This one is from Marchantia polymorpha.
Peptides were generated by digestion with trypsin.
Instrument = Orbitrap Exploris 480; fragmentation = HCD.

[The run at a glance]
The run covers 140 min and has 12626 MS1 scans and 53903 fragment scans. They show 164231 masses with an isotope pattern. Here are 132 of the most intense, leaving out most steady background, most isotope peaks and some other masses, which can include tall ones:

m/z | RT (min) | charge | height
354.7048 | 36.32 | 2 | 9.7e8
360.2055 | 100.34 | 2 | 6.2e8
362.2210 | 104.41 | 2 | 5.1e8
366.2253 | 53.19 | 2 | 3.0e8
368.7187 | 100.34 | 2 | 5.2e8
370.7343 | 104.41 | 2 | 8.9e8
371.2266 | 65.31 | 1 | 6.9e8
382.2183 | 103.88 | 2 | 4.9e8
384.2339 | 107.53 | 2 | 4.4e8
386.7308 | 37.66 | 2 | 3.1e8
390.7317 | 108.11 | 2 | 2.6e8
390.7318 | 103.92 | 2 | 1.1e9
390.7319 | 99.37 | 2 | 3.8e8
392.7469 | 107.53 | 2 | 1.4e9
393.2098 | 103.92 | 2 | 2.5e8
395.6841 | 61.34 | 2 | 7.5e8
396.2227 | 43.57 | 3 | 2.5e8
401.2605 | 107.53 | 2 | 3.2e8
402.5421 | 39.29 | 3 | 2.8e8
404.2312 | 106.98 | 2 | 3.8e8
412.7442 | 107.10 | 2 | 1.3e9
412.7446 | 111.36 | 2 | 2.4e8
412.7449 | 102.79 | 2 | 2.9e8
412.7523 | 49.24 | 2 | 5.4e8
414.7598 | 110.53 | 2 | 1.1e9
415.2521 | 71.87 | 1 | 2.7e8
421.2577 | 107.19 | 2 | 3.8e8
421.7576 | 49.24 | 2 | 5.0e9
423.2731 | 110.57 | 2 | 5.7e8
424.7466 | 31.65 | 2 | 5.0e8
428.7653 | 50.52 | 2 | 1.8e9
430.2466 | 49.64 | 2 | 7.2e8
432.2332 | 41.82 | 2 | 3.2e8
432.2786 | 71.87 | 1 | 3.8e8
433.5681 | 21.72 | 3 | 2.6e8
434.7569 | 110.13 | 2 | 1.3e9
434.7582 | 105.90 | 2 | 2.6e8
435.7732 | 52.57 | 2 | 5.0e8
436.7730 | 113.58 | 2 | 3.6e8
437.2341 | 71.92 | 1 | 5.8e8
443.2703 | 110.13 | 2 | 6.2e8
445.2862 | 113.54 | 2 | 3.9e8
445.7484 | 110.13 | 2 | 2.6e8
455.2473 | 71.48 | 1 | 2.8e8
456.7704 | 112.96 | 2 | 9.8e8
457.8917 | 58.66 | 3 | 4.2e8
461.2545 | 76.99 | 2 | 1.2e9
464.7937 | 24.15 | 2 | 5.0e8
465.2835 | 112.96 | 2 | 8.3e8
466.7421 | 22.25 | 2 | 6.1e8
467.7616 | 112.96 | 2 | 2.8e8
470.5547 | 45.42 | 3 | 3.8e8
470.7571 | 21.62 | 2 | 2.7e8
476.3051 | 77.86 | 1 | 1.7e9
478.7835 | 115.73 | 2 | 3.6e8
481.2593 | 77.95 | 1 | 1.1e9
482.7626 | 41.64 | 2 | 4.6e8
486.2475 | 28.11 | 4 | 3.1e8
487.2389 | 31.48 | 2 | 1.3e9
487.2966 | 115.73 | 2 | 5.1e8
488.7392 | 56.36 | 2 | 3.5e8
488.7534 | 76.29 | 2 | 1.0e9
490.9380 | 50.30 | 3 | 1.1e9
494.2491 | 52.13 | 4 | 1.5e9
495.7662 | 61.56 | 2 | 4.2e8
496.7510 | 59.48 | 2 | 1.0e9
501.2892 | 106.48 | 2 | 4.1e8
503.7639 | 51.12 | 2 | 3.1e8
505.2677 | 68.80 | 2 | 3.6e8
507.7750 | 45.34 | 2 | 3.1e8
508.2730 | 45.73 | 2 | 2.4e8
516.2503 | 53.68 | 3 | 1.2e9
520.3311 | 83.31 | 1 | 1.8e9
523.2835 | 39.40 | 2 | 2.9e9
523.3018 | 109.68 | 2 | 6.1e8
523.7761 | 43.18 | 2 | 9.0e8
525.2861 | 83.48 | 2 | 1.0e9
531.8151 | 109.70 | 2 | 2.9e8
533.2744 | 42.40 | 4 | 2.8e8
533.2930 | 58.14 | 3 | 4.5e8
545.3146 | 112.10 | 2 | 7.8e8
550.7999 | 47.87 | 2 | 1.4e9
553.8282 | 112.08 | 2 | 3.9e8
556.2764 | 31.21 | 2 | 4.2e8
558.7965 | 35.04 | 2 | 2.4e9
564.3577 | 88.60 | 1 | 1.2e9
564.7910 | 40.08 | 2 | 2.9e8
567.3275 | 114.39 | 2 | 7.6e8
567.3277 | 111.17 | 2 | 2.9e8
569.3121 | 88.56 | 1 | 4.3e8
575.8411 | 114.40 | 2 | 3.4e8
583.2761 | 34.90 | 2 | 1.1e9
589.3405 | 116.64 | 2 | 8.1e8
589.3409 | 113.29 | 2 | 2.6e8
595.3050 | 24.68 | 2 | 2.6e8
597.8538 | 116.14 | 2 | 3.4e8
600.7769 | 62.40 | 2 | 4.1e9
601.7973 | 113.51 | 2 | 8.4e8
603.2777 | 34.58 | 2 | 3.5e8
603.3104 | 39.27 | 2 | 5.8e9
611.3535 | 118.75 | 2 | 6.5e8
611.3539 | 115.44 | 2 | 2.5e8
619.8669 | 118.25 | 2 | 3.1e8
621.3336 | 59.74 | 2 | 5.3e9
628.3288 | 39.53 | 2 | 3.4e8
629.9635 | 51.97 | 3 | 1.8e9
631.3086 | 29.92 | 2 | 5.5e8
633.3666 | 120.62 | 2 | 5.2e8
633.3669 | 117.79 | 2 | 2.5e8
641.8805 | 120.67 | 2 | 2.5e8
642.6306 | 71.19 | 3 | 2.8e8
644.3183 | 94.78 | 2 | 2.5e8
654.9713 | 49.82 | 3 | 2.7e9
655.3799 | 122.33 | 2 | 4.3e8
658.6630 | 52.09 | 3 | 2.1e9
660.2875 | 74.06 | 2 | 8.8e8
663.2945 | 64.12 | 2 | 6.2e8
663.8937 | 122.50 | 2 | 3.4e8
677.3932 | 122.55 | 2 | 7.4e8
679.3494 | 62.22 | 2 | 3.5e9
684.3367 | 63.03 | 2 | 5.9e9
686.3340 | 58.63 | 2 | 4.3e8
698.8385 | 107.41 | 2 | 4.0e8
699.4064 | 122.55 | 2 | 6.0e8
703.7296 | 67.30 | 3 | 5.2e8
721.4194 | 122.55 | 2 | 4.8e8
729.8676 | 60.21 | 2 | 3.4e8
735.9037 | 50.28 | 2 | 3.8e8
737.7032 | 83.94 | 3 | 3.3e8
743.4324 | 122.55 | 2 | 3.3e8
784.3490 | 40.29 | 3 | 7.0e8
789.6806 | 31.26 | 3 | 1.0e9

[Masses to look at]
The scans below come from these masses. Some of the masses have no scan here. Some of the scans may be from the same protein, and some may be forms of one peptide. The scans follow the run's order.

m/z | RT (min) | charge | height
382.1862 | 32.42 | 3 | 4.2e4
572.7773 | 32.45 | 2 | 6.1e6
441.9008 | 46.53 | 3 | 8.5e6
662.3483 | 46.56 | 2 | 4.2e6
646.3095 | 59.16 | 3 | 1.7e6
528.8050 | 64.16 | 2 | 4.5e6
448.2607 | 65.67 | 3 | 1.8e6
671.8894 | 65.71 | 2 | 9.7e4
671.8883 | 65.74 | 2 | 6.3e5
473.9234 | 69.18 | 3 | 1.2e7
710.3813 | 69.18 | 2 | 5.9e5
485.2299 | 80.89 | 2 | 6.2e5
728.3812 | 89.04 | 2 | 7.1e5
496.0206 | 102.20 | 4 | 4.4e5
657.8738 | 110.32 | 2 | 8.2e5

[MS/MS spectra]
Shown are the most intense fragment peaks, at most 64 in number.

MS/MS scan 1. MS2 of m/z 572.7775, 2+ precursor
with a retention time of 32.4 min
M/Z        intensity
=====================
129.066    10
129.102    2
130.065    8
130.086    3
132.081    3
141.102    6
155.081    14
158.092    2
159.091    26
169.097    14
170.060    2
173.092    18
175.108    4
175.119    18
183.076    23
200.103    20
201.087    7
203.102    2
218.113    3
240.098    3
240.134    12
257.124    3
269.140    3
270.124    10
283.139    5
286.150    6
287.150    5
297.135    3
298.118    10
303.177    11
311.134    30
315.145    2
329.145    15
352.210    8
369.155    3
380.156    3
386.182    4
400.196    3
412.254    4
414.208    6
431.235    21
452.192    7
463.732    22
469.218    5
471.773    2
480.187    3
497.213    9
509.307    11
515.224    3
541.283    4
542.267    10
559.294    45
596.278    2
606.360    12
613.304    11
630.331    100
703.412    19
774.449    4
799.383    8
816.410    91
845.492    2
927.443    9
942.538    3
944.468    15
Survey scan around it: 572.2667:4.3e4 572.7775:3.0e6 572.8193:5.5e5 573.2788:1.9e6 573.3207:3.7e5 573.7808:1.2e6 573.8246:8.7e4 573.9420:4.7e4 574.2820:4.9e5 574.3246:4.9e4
What each peak is:
630.331  y5+
816.410  y6+
559.294  y4+
311.134  b3-H2O+
159.091  imm W
183.076  b2-H2O+
431.235  y3+
200.103  internal AQ
175.119  y1+
173.092  a2+
329.145  b3+
944.468  y7+
303.177  y2+
613.304  y5-NH3+
542.267  y4-NH3+
927.443  y7-NH3+
497.213  b4-H2O+
799.383  y6-NH3+
201.087  b2+
414.208  y3-NH3+
286.150  y2-NH3+
287.150  internal QW-CO
386.182  internal AQW
541.283  y4-H2O+
257.124  internal QQ
400.196  y6-NH3++
515.224  b4+
315.145  internal QW
158.092  y1-NH3+
What it could be:
1. EAQWAQQQR (99%)

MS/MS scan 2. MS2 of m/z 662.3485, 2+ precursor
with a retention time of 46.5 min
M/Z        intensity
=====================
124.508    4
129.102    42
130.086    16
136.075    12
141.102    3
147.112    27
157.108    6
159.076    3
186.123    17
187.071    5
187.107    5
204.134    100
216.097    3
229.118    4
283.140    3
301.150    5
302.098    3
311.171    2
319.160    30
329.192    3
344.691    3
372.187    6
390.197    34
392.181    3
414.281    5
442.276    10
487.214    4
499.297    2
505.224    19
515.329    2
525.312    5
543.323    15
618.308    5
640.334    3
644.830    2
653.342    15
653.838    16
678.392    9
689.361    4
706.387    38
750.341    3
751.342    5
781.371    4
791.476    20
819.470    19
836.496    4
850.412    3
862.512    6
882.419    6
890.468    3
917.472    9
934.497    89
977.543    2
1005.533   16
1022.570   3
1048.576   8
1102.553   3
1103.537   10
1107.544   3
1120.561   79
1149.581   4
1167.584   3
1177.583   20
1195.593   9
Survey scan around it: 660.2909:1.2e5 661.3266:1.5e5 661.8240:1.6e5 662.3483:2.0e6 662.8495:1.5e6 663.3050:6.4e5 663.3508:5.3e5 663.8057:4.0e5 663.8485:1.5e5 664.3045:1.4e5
What each peak is:
204.134  y2+
934.497  b8+
1120.561  b10+
129.102  y1-H2O+
706.387  b6+
390.197  y4+
319.160  y3+
147.112  y1+
791.476  a7+
1177.583  b11+
505.224  y5+
819.470  b7+
186.123  y2-H2O+
653.838  precursor-NH3++
1005.533  b9+
130.086  y1-NH3+
653.342  precursor-H2O++
543.323  b5+
136.075  imm Y
442.276  b4+
1103.537  b10-NH3+
917.472  b8-NH3+
678.392  a6+
882.419  y8+
372.187  y4-H2O+
618.308  y6+
525.312  b5-H2O+
187.107  y2-NH3+
301.150  y3-H2O+
414.281  a4+
187.071  internal DA
781.371  y7+
487.214  y5-H2O+
1149.581  y11-H2O+
229.118  internal ID
689.361  b6-NH3+
344.691  b6-H2O++
1102.553  b10-H2O+
302.098  internal DAD
329.192  b3+
1167.584  y11+
392.181  internal YID
159.076  internal DA-CO
977.543  a9+
515.329  a5+
What it could be:
1. RTAITYIDADGK (99%)

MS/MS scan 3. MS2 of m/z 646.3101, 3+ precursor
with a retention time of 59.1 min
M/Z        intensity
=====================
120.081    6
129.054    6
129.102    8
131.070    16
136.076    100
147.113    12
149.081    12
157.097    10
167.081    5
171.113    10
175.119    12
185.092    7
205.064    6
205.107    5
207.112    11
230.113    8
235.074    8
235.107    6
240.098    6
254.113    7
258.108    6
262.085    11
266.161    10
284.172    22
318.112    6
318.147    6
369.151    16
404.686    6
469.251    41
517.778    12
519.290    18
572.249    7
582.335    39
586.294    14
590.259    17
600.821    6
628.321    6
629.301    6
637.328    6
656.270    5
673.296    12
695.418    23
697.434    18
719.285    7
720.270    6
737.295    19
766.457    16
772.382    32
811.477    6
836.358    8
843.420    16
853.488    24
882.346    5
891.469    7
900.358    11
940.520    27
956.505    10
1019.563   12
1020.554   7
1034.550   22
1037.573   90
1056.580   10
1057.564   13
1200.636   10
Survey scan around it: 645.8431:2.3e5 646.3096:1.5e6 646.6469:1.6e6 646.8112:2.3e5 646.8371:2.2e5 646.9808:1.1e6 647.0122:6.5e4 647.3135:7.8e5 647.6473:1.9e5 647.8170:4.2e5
What each peak is:
136.076  imm Y
1037.573  y10+
469.251  y4+
582.335  y5+
940.520  y9+
853.488  y8+
695.418  y6+
284.172  y2+
737.295  b7+
519.290  y10++
590.259  b6+
766.457  y7+
673.296  b7-CH4SO+
1019.563  y10-H2O+
147.113  y1+
900.358  b8+
262.085  internal NM[+15.9949]
1200.636  y11+
171.113  b2+
266.161  y2-H2O+
157.097  internal PS-CO
129.102  y1-H2O+
836.358  b8-CH4SO+
719.285  b7-H2O+
185.092  internal PS
572.249  b6-H2O+
1020.554  y10-NH3+
600.821  y11++
205.064  internal GM[+15.9949]
720.270  b7-NH3+
318.147  b3+
167.081  internal PS-H2O
882.346  b8-H2O+
What it could be:
1. LGM[+15.9949]GTNM[+15.9949]YPSSALLGQHK (99%)

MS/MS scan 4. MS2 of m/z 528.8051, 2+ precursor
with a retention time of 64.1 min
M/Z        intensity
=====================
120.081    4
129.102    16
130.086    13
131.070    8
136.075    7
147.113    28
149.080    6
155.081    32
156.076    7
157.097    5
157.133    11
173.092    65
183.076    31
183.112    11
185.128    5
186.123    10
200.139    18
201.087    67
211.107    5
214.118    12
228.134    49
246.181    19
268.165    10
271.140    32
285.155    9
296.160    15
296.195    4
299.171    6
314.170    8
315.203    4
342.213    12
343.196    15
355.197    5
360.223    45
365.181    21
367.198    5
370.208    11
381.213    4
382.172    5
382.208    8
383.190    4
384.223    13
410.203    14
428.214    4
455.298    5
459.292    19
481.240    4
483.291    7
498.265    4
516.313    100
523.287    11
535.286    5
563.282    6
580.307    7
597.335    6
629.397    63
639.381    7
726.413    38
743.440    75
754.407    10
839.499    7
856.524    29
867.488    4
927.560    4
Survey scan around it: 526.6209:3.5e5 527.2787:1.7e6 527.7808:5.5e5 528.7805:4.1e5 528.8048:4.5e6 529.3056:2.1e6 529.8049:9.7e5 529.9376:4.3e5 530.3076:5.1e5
What each peak is:
516.313  y5+
743.440  y7+
201.087  b2+
173.092  a2+
629.397  y6+
228.134  internal LN
360.223  y3+
726.413  y7-NH3+
271.140  internal GVN
183.076  b2-H2O+
856.524  y8+
147.113  y1+
246.181  y2+
459.292  y4+
200.139  internal LN-CO
129.102  y1-H2O+
296.160  b3-H2O+
343.196  y3-NH3+
410.203  b4-H2O+
384.223  internal NLGV
130.086  y1-NH3+
214.118  internal VN
342.213  y3-H2O+
157.133  internal AL-CO
370.208  internal GVNV
523.287  b5-H2O+
186.123  internal VN-CO
285.155  internal NLG
314.170  b3+
580.307  b6-H2O+
839.499  y8-NH3+
299.171  internal ALN
157.097  internal GV
185.128  internal AL
428.214  b4+
927.560  y9+
315.203  y6++
What it could be:
1. EALNLGVNVK (99%)

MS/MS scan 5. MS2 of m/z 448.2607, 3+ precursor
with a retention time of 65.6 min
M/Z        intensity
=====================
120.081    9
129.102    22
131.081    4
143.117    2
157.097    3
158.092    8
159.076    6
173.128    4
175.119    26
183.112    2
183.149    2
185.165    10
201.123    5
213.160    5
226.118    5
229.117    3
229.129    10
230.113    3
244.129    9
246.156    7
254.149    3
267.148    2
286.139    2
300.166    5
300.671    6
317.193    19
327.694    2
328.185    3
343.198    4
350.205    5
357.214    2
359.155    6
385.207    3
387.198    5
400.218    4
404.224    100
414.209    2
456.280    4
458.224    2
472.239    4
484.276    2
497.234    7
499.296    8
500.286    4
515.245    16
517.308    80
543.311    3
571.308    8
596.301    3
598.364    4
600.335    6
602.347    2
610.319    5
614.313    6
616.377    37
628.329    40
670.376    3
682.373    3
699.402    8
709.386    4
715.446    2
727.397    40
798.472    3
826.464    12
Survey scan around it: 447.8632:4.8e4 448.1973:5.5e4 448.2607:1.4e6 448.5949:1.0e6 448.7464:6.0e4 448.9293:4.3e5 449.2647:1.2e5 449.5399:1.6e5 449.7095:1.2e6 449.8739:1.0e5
What each peak is:
404.224  y4+
517.308  y5+
727.397  b7+
628.329  b6+
616.377  y6+
175.119  y1+
129.102  a2+
317.193  y3+
515.245  b5+
826.464  b8+
229.129  y2-NH3+
185.165  internal LV-CO
244.129  a3+
158.092  y1-NH3+
699.402  a7+
499.296  y5-H2O+
246.156  y2+
497.234  b5-H2O+
600.335  a6+
359.155  internal DKD
159.076  internal SA
387.198  y4-NH3+
201.123  internal LS
610.319  b6-H2O+
300.166  y3-NH3+
213.160  internal LV
400.218  b4+
709.386  b7-H2O+
456.280  internal KDLV
173.128  internal LS-CO
131.081  internal SA-CO
472.239  internal DKDL
500.286  y5-NH3+
343.198  internal VDK
598.364  y6-H2O+
798.472  a8+
229.117  internal DL
157.097  b2+
328.185  internal DLV
230.113  internal SAA
357.214  internal KDL
715.446  y7+
458.224  internal VDKD
183.112  internal LS-H2O
What it could be:
1. GVDKDLVVLSAAR (99%)

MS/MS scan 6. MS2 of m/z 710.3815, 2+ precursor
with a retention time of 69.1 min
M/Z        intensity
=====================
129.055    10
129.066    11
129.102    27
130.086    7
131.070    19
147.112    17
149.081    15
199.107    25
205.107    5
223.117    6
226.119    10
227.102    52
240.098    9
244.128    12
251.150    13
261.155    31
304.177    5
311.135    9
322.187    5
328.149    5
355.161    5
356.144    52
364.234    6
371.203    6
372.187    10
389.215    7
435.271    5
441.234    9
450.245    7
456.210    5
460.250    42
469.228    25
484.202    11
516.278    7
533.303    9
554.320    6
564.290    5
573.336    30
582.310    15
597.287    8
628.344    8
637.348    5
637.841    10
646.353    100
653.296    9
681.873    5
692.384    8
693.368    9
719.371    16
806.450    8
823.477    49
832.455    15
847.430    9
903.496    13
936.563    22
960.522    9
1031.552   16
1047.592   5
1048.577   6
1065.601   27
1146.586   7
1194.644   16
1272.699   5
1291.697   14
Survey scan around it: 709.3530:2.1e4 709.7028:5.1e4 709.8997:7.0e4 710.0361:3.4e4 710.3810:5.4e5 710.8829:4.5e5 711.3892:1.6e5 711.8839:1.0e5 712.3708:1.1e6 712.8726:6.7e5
What each peak is:
646.353  y11++
227.102  internal PE
356.144  internal PEE
823.477  y7+
460.250  y4+
261.155  y2+
573.336  y5+
1065.601  y9+
129.102  y1-H2O+
199.107  internal PE-CO
469.228  internal PEEI
936.563  y8+
147.112  y1+
719.371  internal PEEILH
1031.552  b10+
1194.644  y10+
582.310  internal PEEIL
1291.697  y11+
251.150  internal LH
244.128  y2-NH3+
129.066  b2+
484.202  b5+
226.119  b3+
637.841  y11-NH3++
372.187  y3-NH3+
533.303  y9++
847.430  b8+
693.368  y6-NH3+
960.522  b9+
806.450  y7-NH3+
597.287  b6+
516.278  b10++
389.215  y3+
130.086  y1-NH3+
450.245  internal HLAQ
371.203  y3-H2O+
364.234  internal ILH
1048.577  y9-NH3+
355.161  b4+
1047.592  y9-H2O+
681.873  y12++
637.348  y11-H2O++
322.187  internal HLA
456.210  a5+
435.271  internal LHLA
What it could be:
1. GAPEEILHLAQNK (99%)

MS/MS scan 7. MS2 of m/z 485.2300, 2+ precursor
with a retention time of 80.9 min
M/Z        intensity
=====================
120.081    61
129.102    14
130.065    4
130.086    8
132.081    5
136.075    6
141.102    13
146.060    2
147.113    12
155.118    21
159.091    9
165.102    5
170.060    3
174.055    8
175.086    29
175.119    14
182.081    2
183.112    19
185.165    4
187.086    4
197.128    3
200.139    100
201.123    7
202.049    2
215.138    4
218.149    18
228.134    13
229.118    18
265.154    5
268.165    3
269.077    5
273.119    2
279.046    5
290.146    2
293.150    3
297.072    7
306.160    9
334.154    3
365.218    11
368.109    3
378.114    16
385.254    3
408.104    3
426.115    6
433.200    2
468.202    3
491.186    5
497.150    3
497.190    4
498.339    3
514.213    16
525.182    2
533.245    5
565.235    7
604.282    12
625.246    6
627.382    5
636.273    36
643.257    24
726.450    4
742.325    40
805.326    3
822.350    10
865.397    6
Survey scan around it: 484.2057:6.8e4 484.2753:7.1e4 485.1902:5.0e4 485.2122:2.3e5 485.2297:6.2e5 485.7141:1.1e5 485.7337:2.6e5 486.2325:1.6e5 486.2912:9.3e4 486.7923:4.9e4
What each peak is:
200.139  a2+
120.081  imm F
742.325  y6+
643.257  y5+
218.149  y2+
229.118  internal VE
514.213  y4+
378.114  internal VEC[+45.9877]
129.102  y1-H2O+
228.134  b2+
147.113  y1+
365.218  y3+
130.086  y1-NH3+
297.072  internal C[+45.9877]F
201.123  y2-NH3+
625.246  y5-H2O+
426.115  internal EC[+45.9877]F
269.077  internal C[+45.9877]F-CO
279.046  internal EC[+45.9877]
497.190  y4-NH3+
408.104  internal EC[+45.9877]F-H2O
368.109  internal C[+45.9877]FA
497.150  internal EC[+45.9877]FA
525.182  internal VEC[+45.9877]F
What it could be:
1. NIVEC[+45.9877]FAK (98%)
Apparently also in the isolation window: ELVELPLR (2+, m/z 484.79): y1+ 175.119, y3+ 385.254, y4+ 498.339, y5+ 627.382, y6+ 726.450

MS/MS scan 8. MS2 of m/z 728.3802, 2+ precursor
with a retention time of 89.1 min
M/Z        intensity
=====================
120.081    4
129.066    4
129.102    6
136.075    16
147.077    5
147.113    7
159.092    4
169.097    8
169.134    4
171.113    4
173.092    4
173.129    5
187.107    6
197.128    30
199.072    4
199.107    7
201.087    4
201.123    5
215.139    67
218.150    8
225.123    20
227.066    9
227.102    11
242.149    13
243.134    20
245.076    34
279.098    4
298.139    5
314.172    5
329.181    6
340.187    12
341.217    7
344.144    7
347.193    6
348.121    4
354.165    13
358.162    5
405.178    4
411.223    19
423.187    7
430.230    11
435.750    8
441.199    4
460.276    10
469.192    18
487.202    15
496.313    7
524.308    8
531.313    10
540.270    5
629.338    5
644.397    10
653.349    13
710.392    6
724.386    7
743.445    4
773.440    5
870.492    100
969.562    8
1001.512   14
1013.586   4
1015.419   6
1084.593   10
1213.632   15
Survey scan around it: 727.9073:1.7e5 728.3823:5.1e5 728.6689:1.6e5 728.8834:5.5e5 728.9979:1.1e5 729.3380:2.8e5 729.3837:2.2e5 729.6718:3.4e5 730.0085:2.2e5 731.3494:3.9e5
What each peak is:
870.492  y8+
215.139  a2+
245.076  internal ED
197.128  internal VP
243.134  b2+
225.123  b2-H2O+
411.223  internal PELA
469.192  b4-H2O+
487.202  b4+
1213.632  y11+
653.349  internal PELALE
354.165  b3-H2O+
340.187  internal PEL
227.102  internal PE
531.313  y5+
1084.593  y10+
460.276  y4+
644.397  y6+
227.066  internal ED-H2O
218.150  y2+
435.750  y8++
969.562  y9+
524.308  internal PELAL
147.113  y1+
344.144  internal EDV
199.107  internal PE-CO
129.102  y1-H2O+
329.181  y3-H2O+
347.193  y3+
201.123  y2-NH3+
773.440  y7+
358.162  internal IED
314.172  internal ELA
441.199  internal EDVP
201.087  internal EA
169.134  internal VP-CO
173.092  internal EA-CO
What it could be:
1. EIEDVPELALEAK (99%)

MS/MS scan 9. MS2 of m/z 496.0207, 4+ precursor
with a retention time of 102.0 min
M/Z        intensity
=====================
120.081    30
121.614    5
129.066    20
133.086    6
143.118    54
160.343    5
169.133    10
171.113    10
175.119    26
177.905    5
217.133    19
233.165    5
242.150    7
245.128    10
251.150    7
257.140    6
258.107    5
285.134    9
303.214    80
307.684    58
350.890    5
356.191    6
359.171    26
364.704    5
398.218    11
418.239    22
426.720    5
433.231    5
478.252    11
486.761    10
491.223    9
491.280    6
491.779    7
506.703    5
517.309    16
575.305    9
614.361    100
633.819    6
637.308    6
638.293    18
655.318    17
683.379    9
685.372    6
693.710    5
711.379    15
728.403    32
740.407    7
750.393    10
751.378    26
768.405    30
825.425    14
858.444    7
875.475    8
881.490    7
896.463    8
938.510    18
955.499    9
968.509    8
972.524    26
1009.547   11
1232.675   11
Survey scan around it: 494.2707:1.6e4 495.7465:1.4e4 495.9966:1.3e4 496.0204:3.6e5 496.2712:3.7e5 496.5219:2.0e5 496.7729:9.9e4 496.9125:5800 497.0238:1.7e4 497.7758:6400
What each peak is:
614.361  y5+
303.214  y2+
307.684  y5++
143.118  internal GI-CO
728.403  y6+
120.081  imm F
359.171  internal PFN
972.524  y8+
175.119  y1+
418.239  y3+
129.066  b2+
217.133  internal PF-CO
517.309  y4+
711.379  y6-NH3+
478.252  y8-NH3++
1009.547  b9+
398.218  internal IHF
1232.675  y10+
171.113  internal GI
486.761  y8++
245.128  internal PF
285.134  internal HF
955.499  y8-NH3+
896.463  b8+
875.475  y7+
251.150  internal IH
858.444  y7-NH3+
242.150  b3+
257.140  internal HF-CO
356.191  y6-NH3++
685.372  y11++
364.704  y6++
258.107  internal QE
What it could be:
1. AGIQEIHFLPFNPVDKR (99%)

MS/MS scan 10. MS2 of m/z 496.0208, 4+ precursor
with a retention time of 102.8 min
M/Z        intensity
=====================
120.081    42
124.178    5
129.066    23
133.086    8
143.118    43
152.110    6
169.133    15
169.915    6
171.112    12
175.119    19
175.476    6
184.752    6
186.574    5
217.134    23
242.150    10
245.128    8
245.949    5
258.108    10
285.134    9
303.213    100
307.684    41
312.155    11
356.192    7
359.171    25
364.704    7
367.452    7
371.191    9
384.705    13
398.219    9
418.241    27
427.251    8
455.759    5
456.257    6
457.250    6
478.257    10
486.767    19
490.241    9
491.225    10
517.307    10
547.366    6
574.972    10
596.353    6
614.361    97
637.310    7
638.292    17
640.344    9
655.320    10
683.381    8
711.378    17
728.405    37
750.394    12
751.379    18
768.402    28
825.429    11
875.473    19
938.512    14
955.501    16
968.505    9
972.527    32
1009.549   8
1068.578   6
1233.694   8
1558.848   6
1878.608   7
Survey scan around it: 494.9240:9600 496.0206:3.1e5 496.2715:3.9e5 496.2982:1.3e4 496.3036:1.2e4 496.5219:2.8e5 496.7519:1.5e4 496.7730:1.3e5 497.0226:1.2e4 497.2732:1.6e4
Same precursor as scan 9. The peaks in common include scan 9's y4+, y5+, y5++, y6+, y6++, y7+, y8+ and y8++.
What each peak is:
303.213  y2+
614.361  y5+
143.118  internal GI-CO
120.081  imm F
307.684  y5++
728.405  y6+
972.527  y8+
418.241  y3+
359.171  internal PFN
217.134  internal PF-CO
129.066  b2+
875.473  y7+
175.119  y1+
486.767  y8++
711.378  y6-NH3+
171.112  internal GI
312.155  internal PVD
517.307  y4+
258.108  internal QE
242.150  b3+
478.257  y8-NH3++
285.134  internal HF
371.191  internal IQE
398.219  internal IHF
245.128  internal PF
1009.549  b9+
364.704  y6++
356.192  y6-NH3++
152.110  y2++
596.353  y5-H2O+
1068.578  y9-NH3+
457.250  y11+++
What it could be:
1. AGIQEIHFLPFNPVDKR (99%)

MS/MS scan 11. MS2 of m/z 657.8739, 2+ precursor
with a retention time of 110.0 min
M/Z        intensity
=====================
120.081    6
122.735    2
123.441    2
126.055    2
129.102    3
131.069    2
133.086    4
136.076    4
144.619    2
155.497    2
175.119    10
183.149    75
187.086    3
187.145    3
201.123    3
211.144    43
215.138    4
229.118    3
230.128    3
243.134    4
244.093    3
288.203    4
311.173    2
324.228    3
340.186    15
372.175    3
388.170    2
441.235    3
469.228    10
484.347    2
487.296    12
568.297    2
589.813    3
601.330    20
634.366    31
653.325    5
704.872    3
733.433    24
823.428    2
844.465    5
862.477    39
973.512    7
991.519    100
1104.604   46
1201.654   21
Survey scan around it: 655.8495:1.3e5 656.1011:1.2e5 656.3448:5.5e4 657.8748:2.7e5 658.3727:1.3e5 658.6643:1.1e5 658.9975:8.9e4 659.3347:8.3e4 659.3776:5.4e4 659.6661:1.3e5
What each peak is:
991.519  y8+
183.149  a2+
1104.604  y9+
211.144  b2+
862.477  y7+
634.366  y5+
733.433  y6+
1201.654  y10+
601.330  y10++
340.186  internal PIE
487.296  y4+
469.228  internal PIEE
175.119  y1+
973.512  y8-H2O+
120.081  imm F
844.465  y7-H2O+
243.134  internal IE
215.138  internal IE-CO
288.203  y2+
324.228  b3+
372.175  internal IEE
201.123  internal EV-CO
229.118  internal EV
568.297  internal PIEEV
What it could be:
1. IPIEEVFAQLR (99%)

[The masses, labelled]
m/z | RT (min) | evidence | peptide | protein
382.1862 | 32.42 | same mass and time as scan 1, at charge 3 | EAQWAQQQR | a variant or close relative of Plasma membrane ATPase (A0AAF6B024)
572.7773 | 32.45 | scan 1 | EAQWAQQQR | a variant or close relative of Plasma membrane ATPase (A0AAF6B024)
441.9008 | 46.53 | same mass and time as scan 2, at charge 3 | RTAITYIDADGK | a variant or close relative of Plasma membrane ATPase (A0AAF6B024)
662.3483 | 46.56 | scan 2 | RTAITYIDADGK | a variant or close relative of Plasma membrane ATPase (A0AAF6B024)
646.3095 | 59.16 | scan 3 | LGM[+15.9949]GTNM[+15.9949]YPSSALLGQHK | a variant or close relative of Plasma membrane ATPase (A0AAF6B024)
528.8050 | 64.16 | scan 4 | EALNLGVNVK | a variant or close relative of Plasma membrane ATPase (A0AAF6B024)
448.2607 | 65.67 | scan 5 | GVDKDLVVLSAAR | a variant or close relative of Plasma membrane ATPase (A0AAF6B024)
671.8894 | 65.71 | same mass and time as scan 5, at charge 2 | GVDKDLVVLSAAR | a variant or close relative of Plasma membrane ATPase (A0AAF6B024)
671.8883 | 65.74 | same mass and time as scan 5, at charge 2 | GVDKDLVVLSAAR | a variant or close relative of Plasma membrane ATPase (A0AAF6B024)
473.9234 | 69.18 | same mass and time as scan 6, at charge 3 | GAPEEILHLAQNK | a variant or close relative of Plasma membrane ATPase (A0AAF6B024)
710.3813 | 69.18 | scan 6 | GAPEEILHLAQNK | a variant or close relative of Plasma membrane ATPase (A0AAF6B024)
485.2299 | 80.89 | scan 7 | NIVEC[+45.9877]FAK | a variant or close relative of Plasma membrane ATPase (A0AAF6B024)
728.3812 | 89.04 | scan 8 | EIEDVPELALEAK | a variant or close relative of Plasma membrane ATPase (A0AAF6B024)
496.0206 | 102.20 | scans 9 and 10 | AGIQEIHFLPFNPVDKR | a variant or close relative of Plasma membrane ATPase (A0AAF6B024)
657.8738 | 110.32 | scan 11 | IPIEEVFAQLR | a variant or close relative of Plasma membrane ATPase (A0AAF6B024)

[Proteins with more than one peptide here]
- Scans 1, 2, 3, 4, 5, 6, 7, 8, 9, 10 and 11: 10 peptides of Plasma membrane ATPase (Mp_3g12390, A0AAF6B024) or of its close relatives.